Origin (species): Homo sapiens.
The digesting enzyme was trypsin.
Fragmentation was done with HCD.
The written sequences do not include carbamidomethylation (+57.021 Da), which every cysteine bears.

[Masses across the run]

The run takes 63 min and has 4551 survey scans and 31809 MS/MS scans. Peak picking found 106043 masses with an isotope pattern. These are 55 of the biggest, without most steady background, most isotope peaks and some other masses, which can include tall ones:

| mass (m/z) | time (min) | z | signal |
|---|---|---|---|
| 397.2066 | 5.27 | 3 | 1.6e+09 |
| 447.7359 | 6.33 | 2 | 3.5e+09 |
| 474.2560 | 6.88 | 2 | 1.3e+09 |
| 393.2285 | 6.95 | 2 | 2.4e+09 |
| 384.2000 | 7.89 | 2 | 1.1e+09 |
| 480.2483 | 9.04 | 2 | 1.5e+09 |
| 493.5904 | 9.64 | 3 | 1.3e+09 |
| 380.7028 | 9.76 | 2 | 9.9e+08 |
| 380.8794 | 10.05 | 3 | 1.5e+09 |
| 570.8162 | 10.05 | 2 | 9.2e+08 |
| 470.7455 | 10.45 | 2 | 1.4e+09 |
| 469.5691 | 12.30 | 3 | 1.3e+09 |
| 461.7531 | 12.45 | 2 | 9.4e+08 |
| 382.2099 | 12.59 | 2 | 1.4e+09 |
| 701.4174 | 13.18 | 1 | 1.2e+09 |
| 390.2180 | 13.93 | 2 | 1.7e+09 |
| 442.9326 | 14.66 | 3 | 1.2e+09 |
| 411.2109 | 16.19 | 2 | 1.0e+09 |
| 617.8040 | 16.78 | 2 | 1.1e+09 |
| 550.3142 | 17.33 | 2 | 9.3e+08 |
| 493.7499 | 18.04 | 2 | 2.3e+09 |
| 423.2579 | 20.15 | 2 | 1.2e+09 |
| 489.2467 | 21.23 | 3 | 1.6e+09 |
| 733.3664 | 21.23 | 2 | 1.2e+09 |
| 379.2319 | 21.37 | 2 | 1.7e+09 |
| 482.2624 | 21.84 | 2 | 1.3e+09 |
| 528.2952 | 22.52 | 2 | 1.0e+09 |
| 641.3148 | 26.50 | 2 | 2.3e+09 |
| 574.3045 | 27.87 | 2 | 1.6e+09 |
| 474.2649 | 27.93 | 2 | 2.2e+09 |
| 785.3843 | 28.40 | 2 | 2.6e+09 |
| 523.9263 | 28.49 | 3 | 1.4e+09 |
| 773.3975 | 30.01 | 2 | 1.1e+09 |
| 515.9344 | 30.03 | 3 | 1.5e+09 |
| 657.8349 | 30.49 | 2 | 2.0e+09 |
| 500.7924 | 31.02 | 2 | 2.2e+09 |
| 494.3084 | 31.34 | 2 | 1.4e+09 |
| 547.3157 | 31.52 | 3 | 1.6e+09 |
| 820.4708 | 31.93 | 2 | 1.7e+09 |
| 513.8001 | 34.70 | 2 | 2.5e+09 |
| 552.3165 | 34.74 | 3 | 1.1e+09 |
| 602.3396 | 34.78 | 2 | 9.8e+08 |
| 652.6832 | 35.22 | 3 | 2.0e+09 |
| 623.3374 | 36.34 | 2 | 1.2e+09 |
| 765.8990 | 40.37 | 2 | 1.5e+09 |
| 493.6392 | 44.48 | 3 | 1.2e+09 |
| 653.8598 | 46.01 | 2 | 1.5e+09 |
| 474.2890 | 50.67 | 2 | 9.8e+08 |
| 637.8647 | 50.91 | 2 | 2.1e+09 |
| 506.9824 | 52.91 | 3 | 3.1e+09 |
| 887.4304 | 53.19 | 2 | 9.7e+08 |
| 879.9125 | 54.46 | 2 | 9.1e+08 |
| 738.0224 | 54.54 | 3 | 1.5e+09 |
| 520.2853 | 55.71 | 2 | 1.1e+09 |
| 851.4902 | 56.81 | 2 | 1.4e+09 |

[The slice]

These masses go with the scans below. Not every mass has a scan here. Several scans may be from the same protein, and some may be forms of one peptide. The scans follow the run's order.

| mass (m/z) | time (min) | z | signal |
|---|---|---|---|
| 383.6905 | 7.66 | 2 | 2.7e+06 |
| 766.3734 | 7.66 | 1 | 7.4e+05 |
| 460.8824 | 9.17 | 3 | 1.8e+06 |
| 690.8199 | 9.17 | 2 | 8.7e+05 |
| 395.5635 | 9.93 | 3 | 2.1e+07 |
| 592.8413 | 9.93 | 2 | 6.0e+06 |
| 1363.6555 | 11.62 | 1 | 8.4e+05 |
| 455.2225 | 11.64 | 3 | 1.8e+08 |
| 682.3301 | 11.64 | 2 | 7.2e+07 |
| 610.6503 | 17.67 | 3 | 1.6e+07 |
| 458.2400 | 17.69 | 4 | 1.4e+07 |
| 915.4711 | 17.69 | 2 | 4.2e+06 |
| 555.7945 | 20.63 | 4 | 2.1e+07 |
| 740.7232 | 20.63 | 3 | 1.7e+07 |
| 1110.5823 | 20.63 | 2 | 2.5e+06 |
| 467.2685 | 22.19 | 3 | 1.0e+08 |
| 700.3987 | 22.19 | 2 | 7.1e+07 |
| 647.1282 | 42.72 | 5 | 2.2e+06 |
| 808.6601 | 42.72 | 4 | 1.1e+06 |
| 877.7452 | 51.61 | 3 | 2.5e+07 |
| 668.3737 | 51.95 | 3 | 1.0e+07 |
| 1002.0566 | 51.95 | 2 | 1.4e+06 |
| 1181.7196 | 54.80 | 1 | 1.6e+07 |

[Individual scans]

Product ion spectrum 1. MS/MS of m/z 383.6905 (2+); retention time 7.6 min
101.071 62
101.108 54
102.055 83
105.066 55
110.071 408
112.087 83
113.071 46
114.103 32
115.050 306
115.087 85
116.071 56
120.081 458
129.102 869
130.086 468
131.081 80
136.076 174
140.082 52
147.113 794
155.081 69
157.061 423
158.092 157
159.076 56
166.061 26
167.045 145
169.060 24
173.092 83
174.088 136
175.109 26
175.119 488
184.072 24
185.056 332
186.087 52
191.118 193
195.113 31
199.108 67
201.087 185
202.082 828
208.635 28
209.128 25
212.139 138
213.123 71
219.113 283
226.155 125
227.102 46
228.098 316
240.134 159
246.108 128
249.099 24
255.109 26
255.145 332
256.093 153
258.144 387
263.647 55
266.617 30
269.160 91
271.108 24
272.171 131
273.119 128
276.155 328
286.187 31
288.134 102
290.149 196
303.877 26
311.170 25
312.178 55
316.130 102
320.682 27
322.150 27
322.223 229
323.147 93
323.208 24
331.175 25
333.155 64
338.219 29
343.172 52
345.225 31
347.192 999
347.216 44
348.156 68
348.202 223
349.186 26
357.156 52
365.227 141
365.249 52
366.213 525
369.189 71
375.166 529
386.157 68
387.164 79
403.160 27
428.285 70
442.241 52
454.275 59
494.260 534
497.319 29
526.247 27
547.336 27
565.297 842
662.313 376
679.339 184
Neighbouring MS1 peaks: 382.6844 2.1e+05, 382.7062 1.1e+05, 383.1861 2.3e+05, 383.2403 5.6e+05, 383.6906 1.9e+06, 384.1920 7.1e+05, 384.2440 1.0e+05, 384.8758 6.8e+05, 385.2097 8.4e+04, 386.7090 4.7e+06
Peak assignments:
  147.113 y1
  276.155 y2
  347.192 y3
  494.260 y4
  565.297 y5
  679.339 y6
  202.082 b2
  273.119 b3
  129.102 y1-H2O
  130.086 y1-NH3
  258.144 y2-H2O
  662.313 y6-NH3
  184.072 b2-H2O
  185.056 b2-NH3
  255.109 b3-H2O
  256.093 b3-NH3
  403.160 b4-NH3
  174.088 a2
  158.092 internal NA-CO
  173.092 internal AE-CO
  186.087 internal NA
  191.118 internal AF-CO
  201.087 internal AE
  219.113 internal AF
  290.149 internal AFA
  333.155 internal NAF
  348.156 internal FAE
  101.108 imm. K
  102.055 imm. E
  120.081 imm. F
ID: SNAFAEK (0.99)

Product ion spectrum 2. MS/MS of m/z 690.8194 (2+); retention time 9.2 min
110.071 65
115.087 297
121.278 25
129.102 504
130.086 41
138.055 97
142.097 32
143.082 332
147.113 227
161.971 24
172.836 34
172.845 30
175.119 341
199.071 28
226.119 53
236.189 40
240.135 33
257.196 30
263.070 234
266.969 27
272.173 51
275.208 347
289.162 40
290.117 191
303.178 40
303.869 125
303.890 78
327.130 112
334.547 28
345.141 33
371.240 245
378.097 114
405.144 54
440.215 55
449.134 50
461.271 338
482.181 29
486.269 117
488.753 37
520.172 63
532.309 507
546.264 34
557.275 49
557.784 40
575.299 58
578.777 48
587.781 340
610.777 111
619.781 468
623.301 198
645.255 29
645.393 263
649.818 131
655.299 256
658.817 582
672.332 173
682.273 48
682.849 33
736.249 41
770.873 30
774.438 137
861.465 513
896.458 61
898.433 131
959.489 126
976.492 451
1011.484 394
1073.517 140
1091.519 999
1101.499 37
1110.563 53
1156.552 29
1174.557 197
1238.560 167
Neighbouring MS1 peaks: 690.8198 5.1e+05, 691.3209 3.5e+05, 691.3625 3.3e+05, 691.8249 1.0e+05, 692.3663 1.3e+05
Peak assignments:
  147.113 y1
  275.208 y2
  461.271 y4
  532.309 y5
  645.393 y6
  774.438 y7
  861.465 y8
  976.492 y9
  488.753 y9²⁺
  1091.519 y10
  546.264 y10²⁺
  1238.560 y11
  619.781 y11²⁺
  655.299 y12²⁺
  143.082 b2
  290.117 b3
  405.144 b4
  520.172 b5
  736.249 b7
  129.102 y1-H2O
  130.086 y1-NH3
  257.196 y2-H2O
  1073.517 y10-H2O
  1174.557 y11-CH4SO
  587.781 y11-CH4SO²⁺
  610.777 y11-H2O²⁺
  623.301 y12-CH4SO²⁺
  226.119 b3-CH4SO
  115.087 a2
  658.817 prec-CH4SO²⁺
  263.070 internal M[+15.9949]D
  378.097 internal M[+15.9949]DN[+0.9840]
  449.134 internal AM[+15.9949]DN[+0.9840]
ID: AAM[+15.9949]DN[+0.9840]SEIAGEKK (0.99)

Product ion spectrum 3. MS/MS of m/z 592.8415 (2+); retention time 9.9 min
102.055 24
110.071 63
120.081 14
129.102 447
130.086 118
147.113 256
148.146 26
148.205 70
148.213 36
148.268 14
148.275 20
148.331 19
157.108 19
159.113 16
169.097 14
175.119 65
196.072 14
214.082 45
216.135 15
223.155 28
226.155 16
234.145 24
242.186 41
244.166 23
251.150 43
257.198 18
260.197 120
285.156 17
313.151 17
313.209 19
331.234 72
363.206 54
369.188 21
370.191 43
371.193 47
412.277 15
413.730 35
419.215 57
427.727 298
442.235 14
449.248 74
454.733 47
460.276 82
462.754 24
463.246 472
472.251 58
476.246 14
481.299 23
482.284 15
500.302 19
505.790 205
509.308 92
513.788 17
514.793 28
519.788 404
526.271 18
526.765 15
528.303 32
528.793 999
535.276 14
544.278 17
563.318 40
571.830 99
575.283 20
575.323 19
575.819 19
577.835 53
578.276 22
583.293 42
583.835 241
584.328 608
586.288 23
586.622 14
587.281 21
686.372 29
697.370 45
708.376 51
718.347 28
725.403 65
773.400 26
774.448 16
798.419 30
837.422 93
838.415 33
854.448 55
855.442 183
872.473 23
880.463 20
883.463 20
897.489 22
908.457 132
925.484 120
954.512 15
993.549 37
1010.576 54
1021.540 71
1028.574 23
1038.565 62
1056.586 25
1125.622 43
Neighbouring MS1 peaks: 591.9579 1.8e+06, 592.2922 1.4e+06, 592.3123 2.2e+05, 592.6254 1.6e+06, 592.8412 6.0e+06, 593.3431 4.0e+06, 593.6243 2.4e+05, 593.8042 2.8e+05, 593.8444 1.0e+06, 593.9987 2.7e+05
Peak assignments:
  147.113 y1
  260.197 y2
  331.234 y3
  460.276 y4
  686.372 y6
  773.400 y7
  872.473 y8
  1028.574 y9
  514.793 y9²⁺
  313.209 b2
  412.277 b3
  725.403 b6
  363.206 b6²⁺
  854.448 b7
  427.727 b7²⁺
  925.484 b8
  463.246 b8²⁺
  1038.565 b9
  519.788 b9²⁺
  129.102 y1-H2O
  130.086 y1-NH3
  242.186 y2-H2O
  855.442 y8-NH3
  505.790 y9-H2O²⁺
  481.299 b4-H2O
  482.284 b4-NH3
  708.376 b6-NH3
  837.422 b7-NH3
  419.215 b7-NH3²⁺
  908.457 b8-NH3
  454.733 b8-NH3²⁺
  1021.540 b9-NH3
  897.489 a8
  1010.576 a9
  583.835 prec-H2O²⁺
  584.328 prec-NH3²⁺
  102.055 imm. E
ID: RRVSPEEAIK (0.99)

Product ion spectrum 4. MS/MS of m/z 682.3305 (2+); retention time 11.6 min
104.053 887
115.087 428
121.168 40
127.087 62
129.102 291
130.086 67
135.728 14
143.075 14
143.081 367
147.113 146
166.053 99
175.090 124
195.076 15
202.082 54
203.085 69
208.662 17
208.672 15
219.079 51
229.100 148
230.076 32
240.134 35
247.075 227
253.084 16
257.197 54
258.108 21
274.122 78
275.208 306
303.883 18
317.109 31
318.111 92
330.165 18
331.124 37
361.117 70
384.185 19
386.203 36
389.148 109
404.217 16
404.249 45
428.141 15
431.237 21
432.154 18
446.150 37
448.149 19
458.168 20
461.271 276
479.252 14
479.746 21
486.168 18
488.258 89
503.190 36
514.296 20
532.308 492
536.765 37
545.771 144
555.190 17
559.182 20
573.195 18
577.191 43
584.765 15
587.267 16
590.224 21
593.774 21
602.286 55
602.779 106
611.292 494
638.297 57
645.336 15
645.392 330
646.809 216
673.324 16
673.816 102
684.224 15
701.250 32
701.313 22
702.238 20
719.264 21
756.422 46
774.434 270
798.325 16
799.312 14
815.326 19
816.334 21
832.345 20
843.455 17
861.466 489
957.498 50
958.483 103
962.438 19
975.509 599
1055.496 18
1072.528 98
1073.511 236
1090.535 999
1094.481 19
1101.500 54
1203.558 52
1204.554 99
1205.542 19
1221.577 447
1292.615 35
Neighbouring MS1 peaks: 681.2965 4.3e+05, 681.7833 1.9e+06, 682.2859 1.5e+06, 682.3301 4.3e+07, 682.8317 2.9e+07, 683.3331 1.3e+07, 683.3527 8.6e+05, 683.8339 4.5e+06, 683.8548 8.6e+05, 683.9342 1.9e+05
Relative to scan 2, the neutral mass is about 16.98 Da lighter. Recurring here: that scan's b2, y1, y2, y4, y5, y6, y7 and y8. Moved by the same mass, divided by the ion's charge: that scan's b5 to 503.190, b7 to 719.264, y11 to 1221.577, y11²⁺ to 611.292, y12²⁺ to 646.809.
Peak assignments:
  147.113 y1
  275.208 y2
  404.249 y3
  461.271 y4
  532.308 y5
  645.392 y6
  774.434 y7
  861.466 y8
  431.237 y8²⁺
  975.509 y9
  488.258 y9²⁺
  1090.535 y10
  545.771 y10²⁺
  1221.577 y11
  611.292 y11²⁺
  1292.615 y12
  646.809 y12²⁺
  143.081 b2
  274.122 b3
  389.148 b4
  503.190 b5
  590.224 b6
  719.264 b7
  832.345 b8
  129.102 y1-H2O
  130.086 y1-NH3
  257.197 y2-H2O
  514.296 y5-H2O
  756.422 y7-H2O
  843.455 y8-H2O
  957.498 y9-H2O
  958.483 y9-NH3
  479.252 y9-H2O²⁺
  479.746 y9-NH3²⁺
  1072.528 y10-H2O
  1073.511 y10-NH3
  536.765 y10-H2O²⁺
  1203.558 y11-H2O
  1204.554 y11-NH3
  602.286 y11-H2O²⁺
  602.779 y11-NH3²⁺
  638.297 y12-NH3²⁺
  486.168 b5-NH3
  573.195 b6-NH3
  701.250 b7-H2O
  702.238 b7-NH3
  815.326 b8-NH3
  115.087 a2
  673.324 prec-H2O²⁺
  673.816 prec-NH3²⁺
  175.090 internal AM-CO
  202.082 internal NS
  203.085 internal AM
  219.079 internal MD-CO
  230.076 internal DN
  247.075 internal MD
  258.108 internal AGE
  317.109 internal DNS
  318.111 internal AMD
  330.165 internal SEI
  331.124 internal NSE
  361.117 internal MDN
  386.203 internal AGEK
  432.154 internal AMDN
  446.150 internal DNSE
  448.149 internal MDNS
  104.053 imm. M
ID: AAMDNSEIAGEKK (0.99)

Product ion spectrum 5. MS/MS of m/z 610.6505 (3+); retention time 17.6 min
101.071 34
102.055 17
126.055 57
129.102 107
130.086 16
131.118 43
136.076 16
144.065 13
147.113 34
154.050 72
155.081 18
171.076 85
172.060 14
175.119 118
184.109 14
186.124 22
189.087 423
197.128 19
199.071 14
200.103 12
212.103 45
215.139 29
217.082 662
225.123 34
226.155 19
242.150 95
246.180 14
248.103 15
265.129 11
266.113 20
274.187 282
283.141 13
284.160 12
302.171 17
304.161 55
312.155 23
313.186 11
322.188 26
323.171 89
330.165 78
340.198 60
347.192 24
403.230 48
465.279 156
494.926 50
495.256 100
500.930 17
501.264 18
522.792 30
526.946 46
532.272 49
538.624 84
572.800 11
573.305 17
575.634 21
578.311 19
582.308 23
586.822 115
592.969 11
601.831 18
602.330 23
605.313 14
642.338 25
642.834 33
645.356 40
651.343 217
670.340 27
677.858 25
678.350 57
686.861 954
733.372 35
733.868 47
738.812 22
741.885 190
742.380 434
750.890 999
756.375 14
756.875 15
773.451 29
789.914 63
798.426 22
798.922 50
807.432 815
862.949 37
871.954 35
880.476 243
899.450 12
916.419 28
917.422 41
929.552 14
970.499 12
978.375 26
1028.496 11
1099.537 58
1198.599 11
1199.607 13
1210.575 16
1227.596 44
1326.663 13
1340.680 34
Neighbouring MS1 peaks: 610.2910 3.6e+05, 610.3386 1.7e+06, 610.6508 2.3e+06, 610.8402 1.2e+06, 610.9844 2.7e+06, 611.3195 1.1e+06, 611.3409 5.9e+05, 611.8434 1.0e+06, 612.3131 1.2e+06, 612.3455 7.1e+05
Peak assignments:
  175.119 y1
  274.187 y2
  403.230 y3
  532.272 y4
  645.356 y5
  773.451 y6
  929.552 y7
  465.279 y7²⁺
  522.792 y8²⁺
  586.822 y9²⁺
  651.343 y10²⁺
  686.861 y11²⁺
  750.890 y12²⁺
  500.930 y12³⁺
  807.432 y13²⁺
  538.624 y13³⁺
  871.954 y14²⁺
  217.082 b2
  330.165 b3
  578.311 y9-NH3²⁺
  642.338 y10-H2O²⁺
  642.834 y10-NH3²⁺
  677.858 y11-H2O²⁺
  678.350 y11-NH3²⁺
  741.885 y12-H2O²⁺
  742.380 y12-NH3²⁺
  798.426 y13-H2O²⁺
  798.922 y13-NH3²⁺
  862.949 y14-H2O²⁺
  199.071 b2-H2O
  312.155 b3-H2O
  189.087 a2
  302.171 a3
  200.103 internal QA
  242.150 internal IQ
  313.186 internal IQA
  101.071 imm. Q
  102.055 imm. E
  501.264 y12³⁺+i
ID: SEIQAEQDRKIEEVR (0.99)

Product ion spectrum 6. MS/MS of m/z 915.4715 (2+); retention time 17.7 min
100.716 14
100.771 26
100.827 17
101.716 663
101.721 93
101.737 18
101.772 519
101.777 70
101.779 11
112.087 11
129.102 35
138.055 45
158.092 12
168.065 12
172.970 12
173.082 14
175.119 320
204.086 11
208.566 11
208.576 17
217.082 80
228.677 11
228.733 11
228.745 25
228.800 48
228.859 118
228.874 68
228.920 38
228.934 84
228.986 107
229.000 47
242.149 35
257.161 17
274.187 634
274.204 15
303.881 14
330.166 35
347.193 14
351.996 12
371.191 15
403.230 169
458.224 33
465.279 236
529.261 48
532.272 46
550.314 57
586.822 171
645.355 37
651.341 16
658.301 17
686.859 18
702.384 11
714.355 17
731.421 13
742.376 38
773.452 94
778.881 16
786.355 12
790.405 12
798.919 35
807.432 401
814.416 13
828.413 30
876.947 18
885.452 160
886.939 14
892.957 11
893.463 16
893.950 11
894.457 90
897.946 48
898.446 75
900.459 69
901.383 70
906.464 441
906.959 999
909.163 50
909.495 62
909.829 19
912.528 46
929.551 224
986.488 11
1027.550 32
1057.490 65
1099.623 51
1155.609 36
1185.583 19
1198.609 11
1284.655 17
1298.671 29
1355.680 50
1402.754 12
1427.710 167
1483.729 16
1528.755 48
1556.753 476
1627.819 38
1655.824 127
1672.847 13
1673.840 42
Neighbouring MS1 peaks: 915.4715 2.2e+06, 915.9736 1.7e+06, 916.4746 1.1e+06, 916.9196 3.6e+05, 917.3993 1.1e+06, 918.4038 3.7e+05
Same neutral mass as scan 5, at another charge and at about the same time. Recurring here: that scan's y5, y6, y7, y7²⁺, y9²⁺, y10²⁺, y11²⁺ and y13²⁺.
Peak assignments:
  175.119 y1
  274.187 y2
  403.230 y3
  532.272 y4
  645.355 y5
  773.452 y6
  929.551 y7
  465.279 y7²⁺
  586.822 y9²⁺
  651.341 y10²⁺
  686.859 y11²⁺
  807.432 y13²⁺
  217.082 b2
  330.166 b3
  458.224 b4
  529.261 b5
  658.301 b6
  786.355 b7
  901.383 b8
  1057.490 b9
  1185.583 b10
  1298.671 b11
  1427.710 b12
  714.355 b12²⁺
  1556.753 b13
  778.881 b13²⁺
  1655.824 b14
  828.413 b14²⁺
  158.092 y1-NH3
  257.161 y2-NH3
  912.528 y7-NH3
  1027.550 y8-NH3
  1155.609 y9-NH3
  1284.655 y10-NH3
  1355.680 y11-NH3
  742.376 y12-NH3²⁺
  798.919 y13-NH3²⁺
  1528.755 a13
  1627.819 a14
  906.464 prec-H2O²⁺
  906.959 prec-NH3²⁺
  242.149 internal IQ
  371.191 internal EIQ
  112.087 imm. R-NH3
ID: SEIQAEQDRKIEEVR (0.99)

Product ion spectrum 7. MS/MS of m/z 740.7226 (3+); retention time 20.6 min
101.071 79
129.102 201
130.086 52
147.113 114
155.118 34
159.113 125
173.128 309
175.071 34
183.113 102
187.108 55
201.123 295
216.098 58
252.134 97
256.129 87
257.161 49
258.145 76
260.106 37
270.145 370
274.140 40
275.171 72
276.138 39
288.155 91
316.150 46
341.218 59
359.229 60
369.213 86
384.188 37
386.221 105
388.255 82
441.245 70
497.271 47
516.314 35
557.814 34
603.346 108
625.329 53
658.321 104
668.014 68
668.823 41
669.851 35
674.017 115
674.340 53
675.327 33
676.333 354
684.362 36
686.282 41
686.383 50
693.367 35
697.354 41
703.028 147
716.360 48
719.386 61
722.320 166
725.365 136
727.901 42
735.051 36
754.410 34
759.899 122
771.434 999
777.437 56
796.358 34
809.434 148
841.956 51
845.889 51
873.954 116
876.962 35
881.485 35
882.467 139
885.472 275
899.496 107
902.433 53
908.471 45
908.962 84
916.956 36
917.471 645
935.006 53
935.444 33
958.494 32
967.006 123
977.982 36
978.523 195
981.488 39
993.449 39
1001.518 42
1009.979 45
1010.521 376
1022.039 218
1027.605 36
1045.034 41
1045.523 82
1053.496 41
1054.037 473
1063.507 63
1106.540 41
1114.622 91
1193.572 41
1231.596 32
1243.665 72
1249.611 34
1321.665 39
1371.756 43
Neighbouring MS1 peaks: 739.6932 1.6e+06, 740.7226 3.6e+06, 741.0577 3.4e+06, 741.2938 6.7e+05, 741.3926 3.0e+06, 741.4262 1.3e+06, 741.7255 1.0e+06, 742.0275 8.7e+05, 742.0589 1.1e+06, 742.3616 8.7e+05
Peak assignments:
  147.113 y1
  275.171 y2
  388.255 y3
  516.314 y4
  603.346 y5
  771.434 y7
  386.221 y7²⁺
  899.496 y8
  1114.622 y10
  557.814 y10²⁺
  1243.665 y11
  1371.756 y12
  686.383 y12²⁺
  759.899 y13²⁺
  809.434 y14²⁺
  873.954 y15²⁺
  917.471 y16²⁺
  967.006 y17²⁺
  1010.521 y18²⁺
  674.017 y18³⁺
  1054.037 y19²⁺
  703.028 y19³⁺
  201.123 b2
  288.155 b3
  1106.540 b10
  1193.572 b11
  1321.665 b12
  725.365 b13²⁺
  916.956 b17²⁺
  129.102 y1-H2O
  130.086 y1-NH3
  257.161 y2-H2O
  258.145 y2-NH3
  754.410 y7-NH3
  881.485 y8-H2O
  882.467 y8-NH3
  441.245 y8-H2O²⁺
  727.901 y13-CH4SO²⁺
  777.437 y14-CH4SO²⁺
  841.956 y15-CH4SO²⁺
  885.472 y16-CH4SO²⁺
  908.471 y16-H2O²⁺
  908.962 y16-NH3²⁺
  935.006 y17-CH4SO²⁺
  958.494 y17-NH3²⁺
  978.523 y18-CH4SO²⁺
  1001.518 y18-H2O²⁺
  1022.039 y19-CH4SO²⁺
  1045.034 y19-H2O²⁺
  1045.523 y19-NH3²⁺
  183.113 b2-H2O
  270.145 b3-H2O
  369.213 b4-H2O
  684.362 b7-H2O
  716.360 b13-H2O²⁺
  173.128 a2
  719.386 prec-CH4SO³⁺
  735.051 prec-NH3³⁺
  159.113 internal SV-CO
  175.071 internal SS
  187.108 internal SV
  216.098 internal SQ
  256.129 internal PAS
  274.140 internal SSV
  276.138 internal M[+15.9949]K
  316.150 internal VSE
  384.188 internal QPAS
  497.271 internal PASQL
  625.329 internal PASQLQ
  101.071 imm. Q
ID: ISSVSEVM[+15.9949]KESKQPASQLQK (0.99)

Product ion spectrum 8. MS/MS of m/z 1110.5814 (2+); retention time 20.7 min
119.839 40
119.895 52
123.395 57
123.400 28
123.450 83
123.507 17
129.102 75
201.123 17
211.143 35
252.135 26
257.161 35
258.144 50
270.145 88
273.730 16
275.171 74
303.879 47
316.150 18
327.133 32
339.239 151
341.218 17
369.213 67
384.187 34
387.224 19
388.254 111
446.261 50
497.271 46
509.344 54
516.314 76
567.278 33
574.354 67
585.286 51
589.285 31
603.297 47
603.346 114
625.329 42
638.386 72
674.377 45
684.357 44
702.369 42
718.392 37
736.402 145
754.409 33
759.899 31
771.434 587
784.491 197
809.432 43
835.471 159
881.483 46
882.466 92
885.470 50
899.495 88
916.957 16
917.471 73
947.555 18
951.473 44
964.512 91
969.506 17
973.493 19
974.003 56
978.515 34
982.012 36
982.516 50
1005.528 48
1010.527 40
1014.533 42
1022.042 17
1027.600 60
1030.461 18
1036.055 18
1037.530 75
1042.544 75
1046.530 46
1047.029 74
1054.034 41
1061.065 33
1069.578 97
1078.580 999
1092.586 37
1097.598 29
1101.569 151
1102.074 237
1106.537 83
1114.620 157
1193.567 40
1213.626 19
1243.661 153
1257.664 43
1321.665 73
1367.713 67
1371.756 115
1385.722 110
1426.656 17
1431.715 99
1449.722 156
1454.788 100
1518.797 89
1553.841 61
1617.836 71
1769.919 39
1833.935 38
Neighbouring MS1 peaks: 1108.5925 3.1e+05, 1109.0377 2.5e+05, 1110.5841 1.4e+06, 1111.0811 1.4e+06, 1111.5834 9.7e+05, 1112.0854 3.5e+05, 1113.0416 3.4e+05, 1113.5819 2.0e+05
The same neutral mass as scan 7, in a different charge state and at about the same time. Recurring here: that scan's y10, y11, y12, y13²⁺, y14²⁺, y16²⁺, y18²⁺ and y19²⁺.
Peak assignments:
  275.171 y2
  388.254 y3
  516.314 y4
  603.346 y5
  674.377 y6
  771.434 y7
  899.495 y8
  1114.620 y10
  1243.661 y11
  1371.756 y12
  1518.797 y13
  759.899 y13²⁺
  809.432 y14²⁺
  1833.935 y16
  917.471 y16²⁺
  1010.527 y18²⁺
  1054.034 y19²⁺
  201.123 b2
  387.224 b4
  603.297 b6
  702.369 b7
  1106.537 b10
  1193.567 b11
  1321.665 b12
  1449.722 b13
  916.957 b17²⁺
  973.493 b18²⁺
  1037.530 b19²⁺
  129.102 y1-H2O
  257.161 y2-H2O
  258.144 y2-NH3
  754.409 y7-NH3
  881.483 y8-H2O
  882.466 y8-NH3
  1097.598 y10-NH3
  1454.788 y13-CH4SO
  885.470 y16-CH4SO²⁺
  1022.042 y19-CH4SO²⁺
  270.145 b3-H2O
  369.213 b4-H2O
  585.286 b6-H2O
  684.357 b7-H2O
  1042.544 b10-CH4SO
  1257.664 b12-CH4SO
  1385.722 b13-CH4SO
  1431.715 b13-H2O
  1078.580 prec-CH4SO²⁺
  1101.569 prec-H2O²⁺
  1102.074 prec-NH3²⁺
  316.150 internal VSE
  384.187 internal QPAS
  497.271 internal PASQL
  625.329 internal PASQLQ
ID: ISSVSEVM[+15.9949]KESKQPASQLQK (0.99)

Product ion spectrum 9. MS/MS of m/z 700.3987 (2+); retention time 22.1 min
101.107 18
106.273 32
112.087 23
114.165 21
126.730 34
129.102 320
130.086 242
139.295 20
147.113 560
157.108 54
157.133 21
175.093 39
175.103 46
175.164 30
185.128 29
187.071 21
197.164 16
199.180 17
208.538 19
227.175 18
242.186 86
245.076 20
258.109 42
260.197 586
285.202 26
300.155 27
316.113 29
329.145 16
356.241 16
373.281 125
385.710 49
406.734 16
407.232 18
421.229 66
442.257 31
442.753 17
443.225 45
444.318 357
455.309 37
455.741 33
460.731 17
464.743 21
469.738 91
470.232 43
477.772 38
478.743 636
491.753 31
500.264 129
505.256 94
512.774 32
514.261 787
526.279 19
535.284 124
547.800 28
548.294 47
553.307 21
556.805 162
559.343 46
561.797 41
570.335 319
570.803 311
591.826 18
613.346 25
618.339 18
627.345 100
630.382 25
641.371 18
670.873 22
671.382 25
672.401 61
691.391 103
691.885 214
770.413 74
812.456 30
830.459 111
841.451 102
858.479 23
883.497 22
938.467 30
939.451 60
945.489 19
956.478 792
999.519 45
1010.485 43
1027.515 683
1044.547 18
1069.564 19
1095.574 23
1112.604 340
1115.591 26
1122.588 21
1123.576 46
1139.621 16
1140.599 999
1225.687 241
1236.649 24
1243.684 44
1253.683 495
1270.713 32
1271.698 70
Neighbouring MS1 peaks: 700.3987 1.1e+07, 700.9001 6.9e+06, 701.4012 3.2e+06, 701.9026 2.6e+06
Peak assignments:
  147.113 y1
  260.197 y2
  373.281 y3
  444.318 y4
  559.343 y5
  630.382 y6
  830.459 y8
  945.489 y9
  1044.547 y10
  1115.591 y11
  1243.684 y12
  285.202 b2
  356.241 b3
  455.309 b4
  570.335 b5
  770.413 b7
  385.710 b7²⁺
  841.451 b8
  421.229 b8²⁺
  956.478 b9
  478.743 b9²⁺
  1027.515 b10
  514.261 b10²⁺
  1140.599 b11
  570.803 b11²⁺
  1253.683 b12
  627.345 b12²⁺
  129.102 y1-H2O
  130.086 y1-NH3
  242.186 y2-H2O
  812.456 y8-H2O
  1225.687 y12-H2O
  553.307 b5-NH3
  938.467 b9-H2O
  939.451 b9-NH3
  469.738 b9-H2O²⁺
  470.232 b9-NH3²⁺
  1010.485 b10-NH3
  505.256 b10-H2O²⁺
  1122.588 b11-H2O
  1123.576 b11-NH3
  561.797 b11-H2O²⁺
  1236.649 b12-NH3
  618.339 b12-H2O²⁺
  999.519 a10
  1112.604 a11
  691.391 prec-H2O²⁺
  691.885 prec-NH3²⁺
  157.133 internal AL-CO
  185.128 internal AL
  187.071 internal AD
  199.180 internal LL-CO
  227.175 internal LL
  245.076 internal DE
  258.109 internal AAD
  300.155 internal DAL
  316.113 internal DEA
  329.145 internal AADA
  101.107 imm. K
  112.087 imm. R-NH3
ID: RKAVDEAADALLK (0.99)

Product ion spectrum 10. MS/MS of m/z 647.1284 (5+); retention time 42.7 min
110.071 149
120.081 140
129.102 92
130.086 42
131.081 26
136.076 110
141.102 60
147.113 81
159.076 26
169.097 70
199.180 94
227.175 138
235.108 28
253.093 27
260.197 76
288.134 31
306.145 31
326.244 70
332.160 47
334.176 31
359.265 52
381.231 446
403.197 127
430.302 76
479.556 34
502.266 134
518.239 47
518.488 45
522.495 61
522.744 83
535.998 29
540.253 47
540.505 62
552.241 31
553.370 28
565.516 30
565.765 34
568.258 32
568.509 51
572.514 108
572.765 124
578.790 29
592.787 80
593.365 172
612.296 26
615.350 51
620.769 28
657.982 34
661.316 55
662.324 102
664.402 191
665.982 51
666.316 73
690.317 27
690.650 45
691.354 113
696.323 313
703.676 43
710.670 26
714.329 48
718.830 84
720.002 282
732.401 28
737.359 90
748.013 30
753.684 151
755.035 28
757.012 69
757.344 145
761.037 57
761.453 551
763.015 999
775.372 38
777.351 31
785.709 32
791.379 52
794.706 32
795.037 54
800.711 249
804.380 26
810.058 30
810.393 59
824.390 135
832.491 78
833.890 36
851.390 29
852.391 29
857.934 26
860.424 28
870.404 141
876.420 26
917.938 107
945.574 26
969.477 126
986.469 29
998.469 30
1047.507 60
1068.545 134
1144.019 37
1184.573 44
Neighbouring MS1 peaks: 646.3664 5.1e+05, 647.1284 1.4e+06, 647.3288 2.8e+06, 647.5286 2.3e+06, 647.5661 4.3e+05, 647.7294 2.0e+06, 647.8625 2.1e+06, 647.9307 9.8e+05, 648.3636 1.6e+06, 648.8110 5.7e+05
Peak assignments:
  147.113 y1
  260.197 y2
  359.265 y3
  430.302 y4
  593.365 y5
  664.402 y6
  761.453 y7
  381.231 y7²⁺
  832.491 y8
  945.574 y9
  403.197 b6²⁺
  1047.507 b8
  1184.573 b9
  592.787 b9²⁺
  661.316 b10²⁺
  718.830 b11²⁺
  479.556 b11³⁺
  775.372 b12²⁺
  860.424 b14²⁺
  917.938 b15²⁺
  612.296 b15³⁺
  986.469 b16²⁺
  657.982 b16³⁺
  696.323 b17³⁺
  720.002 b18³⁺
  1144.019 b19²⁺
  763.015 b19³⁺
  800.711 b20³⁺
  824.390 b21³⁺
  129.102 y1-H2O
  130.086 y1-NH3
  141.102 internal AP-CO
  169.097 internal AP
  235.108 internal AY
  253.093 internal HD
  306.145 internal AYA
  332.160 internal PAY
  334.176 internal YAV
  502.266 internal PAYAV
  615.350 internal PAYAVL
  110.071 imm. H
  120.081 imm. F
  136.076 imm. Y
ID: KFRDEELEHHDIGLDHDAELAPAYAVLK (0.99)

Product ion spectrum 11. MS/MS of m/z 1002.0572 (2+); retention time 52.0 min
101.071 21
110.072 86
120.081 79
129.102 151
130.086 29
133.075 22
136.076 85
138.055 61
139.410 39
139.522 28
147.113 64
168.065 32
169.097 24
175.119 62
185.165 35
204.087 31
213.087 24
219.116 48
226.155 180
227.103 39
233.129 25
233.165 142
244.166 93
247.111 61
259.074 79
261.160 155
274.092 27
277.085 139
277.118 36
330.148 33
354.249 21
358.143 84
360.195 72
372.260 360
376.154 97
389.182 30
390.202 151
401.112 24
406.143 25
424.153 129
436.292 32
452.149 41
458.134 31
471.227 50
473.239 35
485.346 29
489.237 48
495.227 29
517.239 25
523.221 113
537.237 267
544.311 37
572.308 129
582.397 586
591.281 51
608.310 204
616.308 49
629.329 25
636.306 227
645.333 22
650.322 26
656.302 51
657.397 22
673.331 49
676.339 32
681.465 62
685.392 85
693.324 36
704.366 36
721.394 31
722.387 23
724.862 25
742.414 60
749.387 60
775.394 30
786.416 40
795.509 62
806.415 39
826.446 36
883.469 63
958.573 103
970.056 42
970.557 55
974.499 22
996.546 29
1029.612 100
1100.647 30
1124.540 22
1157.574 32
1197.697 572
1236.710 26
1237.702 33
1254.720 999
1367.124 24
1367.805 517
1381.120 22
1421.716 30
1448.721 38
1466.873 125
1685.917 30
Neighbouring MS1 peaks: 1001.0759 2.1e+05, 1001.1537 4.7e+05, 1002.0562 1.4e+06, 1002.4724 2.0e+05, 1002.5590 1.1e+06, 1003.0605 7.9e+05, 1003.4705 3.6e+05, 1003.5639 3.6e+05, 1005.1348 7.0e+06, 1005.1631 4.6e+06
Peak assignments:
  147.113 y1
  372.260 y3
  485.346 y4
  582.397 y5
  681.465 y6
  795.509 y7
  958.573 y8
  1029.612 y9
  1100.647 y10
  1197.697 y11
  1254.720 y12
  1367.805 y13
  1466.873 y14
  261.160 b2
  390.202 b3
  537.237 b4
  636.306 b5
  749.387 b6
  806.415 b7
  974.499 b9
  1421.716 b13
  129.102 y1-H2O
  130.086 y1-NH3
  354.249 y3-H2O
  1237.702 y12-NH3
  473.239 b4-CH4SO
  572.308 b5-CH4SO
  685.392 b6-CH4SO
  742.414 b7-CH4SO
  233.165 a2
  608.310 a5
  721.394 a6
  970.056 prec-CH4SO²⁺
  169.097 internal PA
  219.116 internal M[+15.9949]V-CO
  226.155 internal PK
  247.111 internal M[+15.9949]V
  259.074 internal EM[+15.9949]-H2O
  277.085 internal EM[+15.9949]
  277.118 internal FE
  358.143 internal EM[+15.9949]V-H2O
  360.195 internal M[+15.9949]VL
  376.154 internal EM[+15.9949]V
  406.143 internal FEM[+15.9949]-H2O
  424.153 internal FEM[+15.9949]
  436.292 internal PLPK
  489.237 internal EM[+15.9949]VL
  517.239 internal PAAYN
  523.221 internal FEM[+15.9949]V
  616.308 internal PAAYNV
  120.081 imm. F
  136.076 imm. Y
  970.557 prec-CH4SO²⁺+i
ID: LFEM[+15.9949]VLGPAAYNVPLPKK (0.99)

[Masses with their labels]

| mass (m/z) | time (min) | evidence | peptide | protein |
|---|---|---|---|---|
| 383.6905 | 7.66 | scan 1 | SNAFAEK | LCLAT1 |
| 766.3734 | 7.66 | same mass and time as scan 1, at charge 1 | SNAFAEK | LCLAT1 |
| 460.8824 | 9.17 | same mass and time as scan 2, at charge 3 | AAM[+15.9949]DN[+0.9840]SEIAGEKK | IMMT |
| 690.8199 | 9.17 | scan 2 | AAM[+15.9949]DN[+0.9840]SEIAGEKK | IMMT |
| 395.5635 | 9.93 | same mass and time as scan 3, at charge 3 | RRVSPEEAIK | EIF2S1 |
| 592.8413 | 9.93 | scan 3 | RRVSPEEAIK | EIF2S1 |
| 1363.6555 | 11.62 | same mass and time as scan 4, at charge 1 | AAMDNSEIAGEKK | IMMT |
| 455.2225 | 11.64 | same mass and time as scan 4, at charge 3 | AAMDNSEIAGEKK | IMMT |
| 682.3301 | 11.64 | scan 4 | AAMDNSEIAGEKK | IMMT |
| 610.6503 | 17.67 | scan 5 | SEIQAEQDRKIEEVR | IMMT |
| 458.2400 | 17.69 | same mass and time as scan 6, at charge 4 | SEIQAEQDRKIEEVR | IMMT |
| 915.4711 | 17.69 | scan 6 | SEIQAEQDRKIEEVR | IMMT |
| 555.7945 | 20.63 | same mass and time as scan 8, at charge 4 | ISSVSEVM[+15.9949]KESKQPASQLQK | IMMT |
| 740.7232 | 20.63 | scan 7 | ISSVSEVM[+15.9949]KESKQPASQLQK | IMMT |
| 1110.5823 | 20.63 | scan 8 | ISSVSEVM[+15.9949]KESKQPASQLQK | IMMT |
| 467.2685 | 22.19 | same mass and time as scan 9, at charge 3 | RKAVDEAADALLK | IMMT |
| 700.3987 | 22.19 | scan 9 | RKAVDEAADALLK | IMMT |
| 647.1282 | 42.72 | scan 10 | KFRDEELEHHDIGLDHDAELAPAYAVLK | COQ7 |
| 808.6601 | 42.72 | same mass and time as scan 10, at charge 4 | KFRDEELEHHDIGLDHDAELAPAYAVLK | COQ7 |
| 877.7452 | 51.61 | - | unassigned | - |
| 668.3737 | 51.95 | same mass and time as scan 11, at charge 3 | LFEM[+15.9949]VLGPAAYNVPLPKK | IMMT |
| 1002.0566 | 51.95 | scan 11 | LFEM[+15.9949]VLGPAAYNVPLPKK | IMMT |
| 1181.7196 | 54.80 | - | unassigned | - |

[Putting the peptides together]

- Scans 2, 4, 5, 6, 7, 8, 9 and 11: 5 peptides of MICOS complex subunit MIC60 (IMMT, Q16891). These scans cover residues 85-102, 111-130, 258-270, 285-297 and 458-472 of its 758 residues.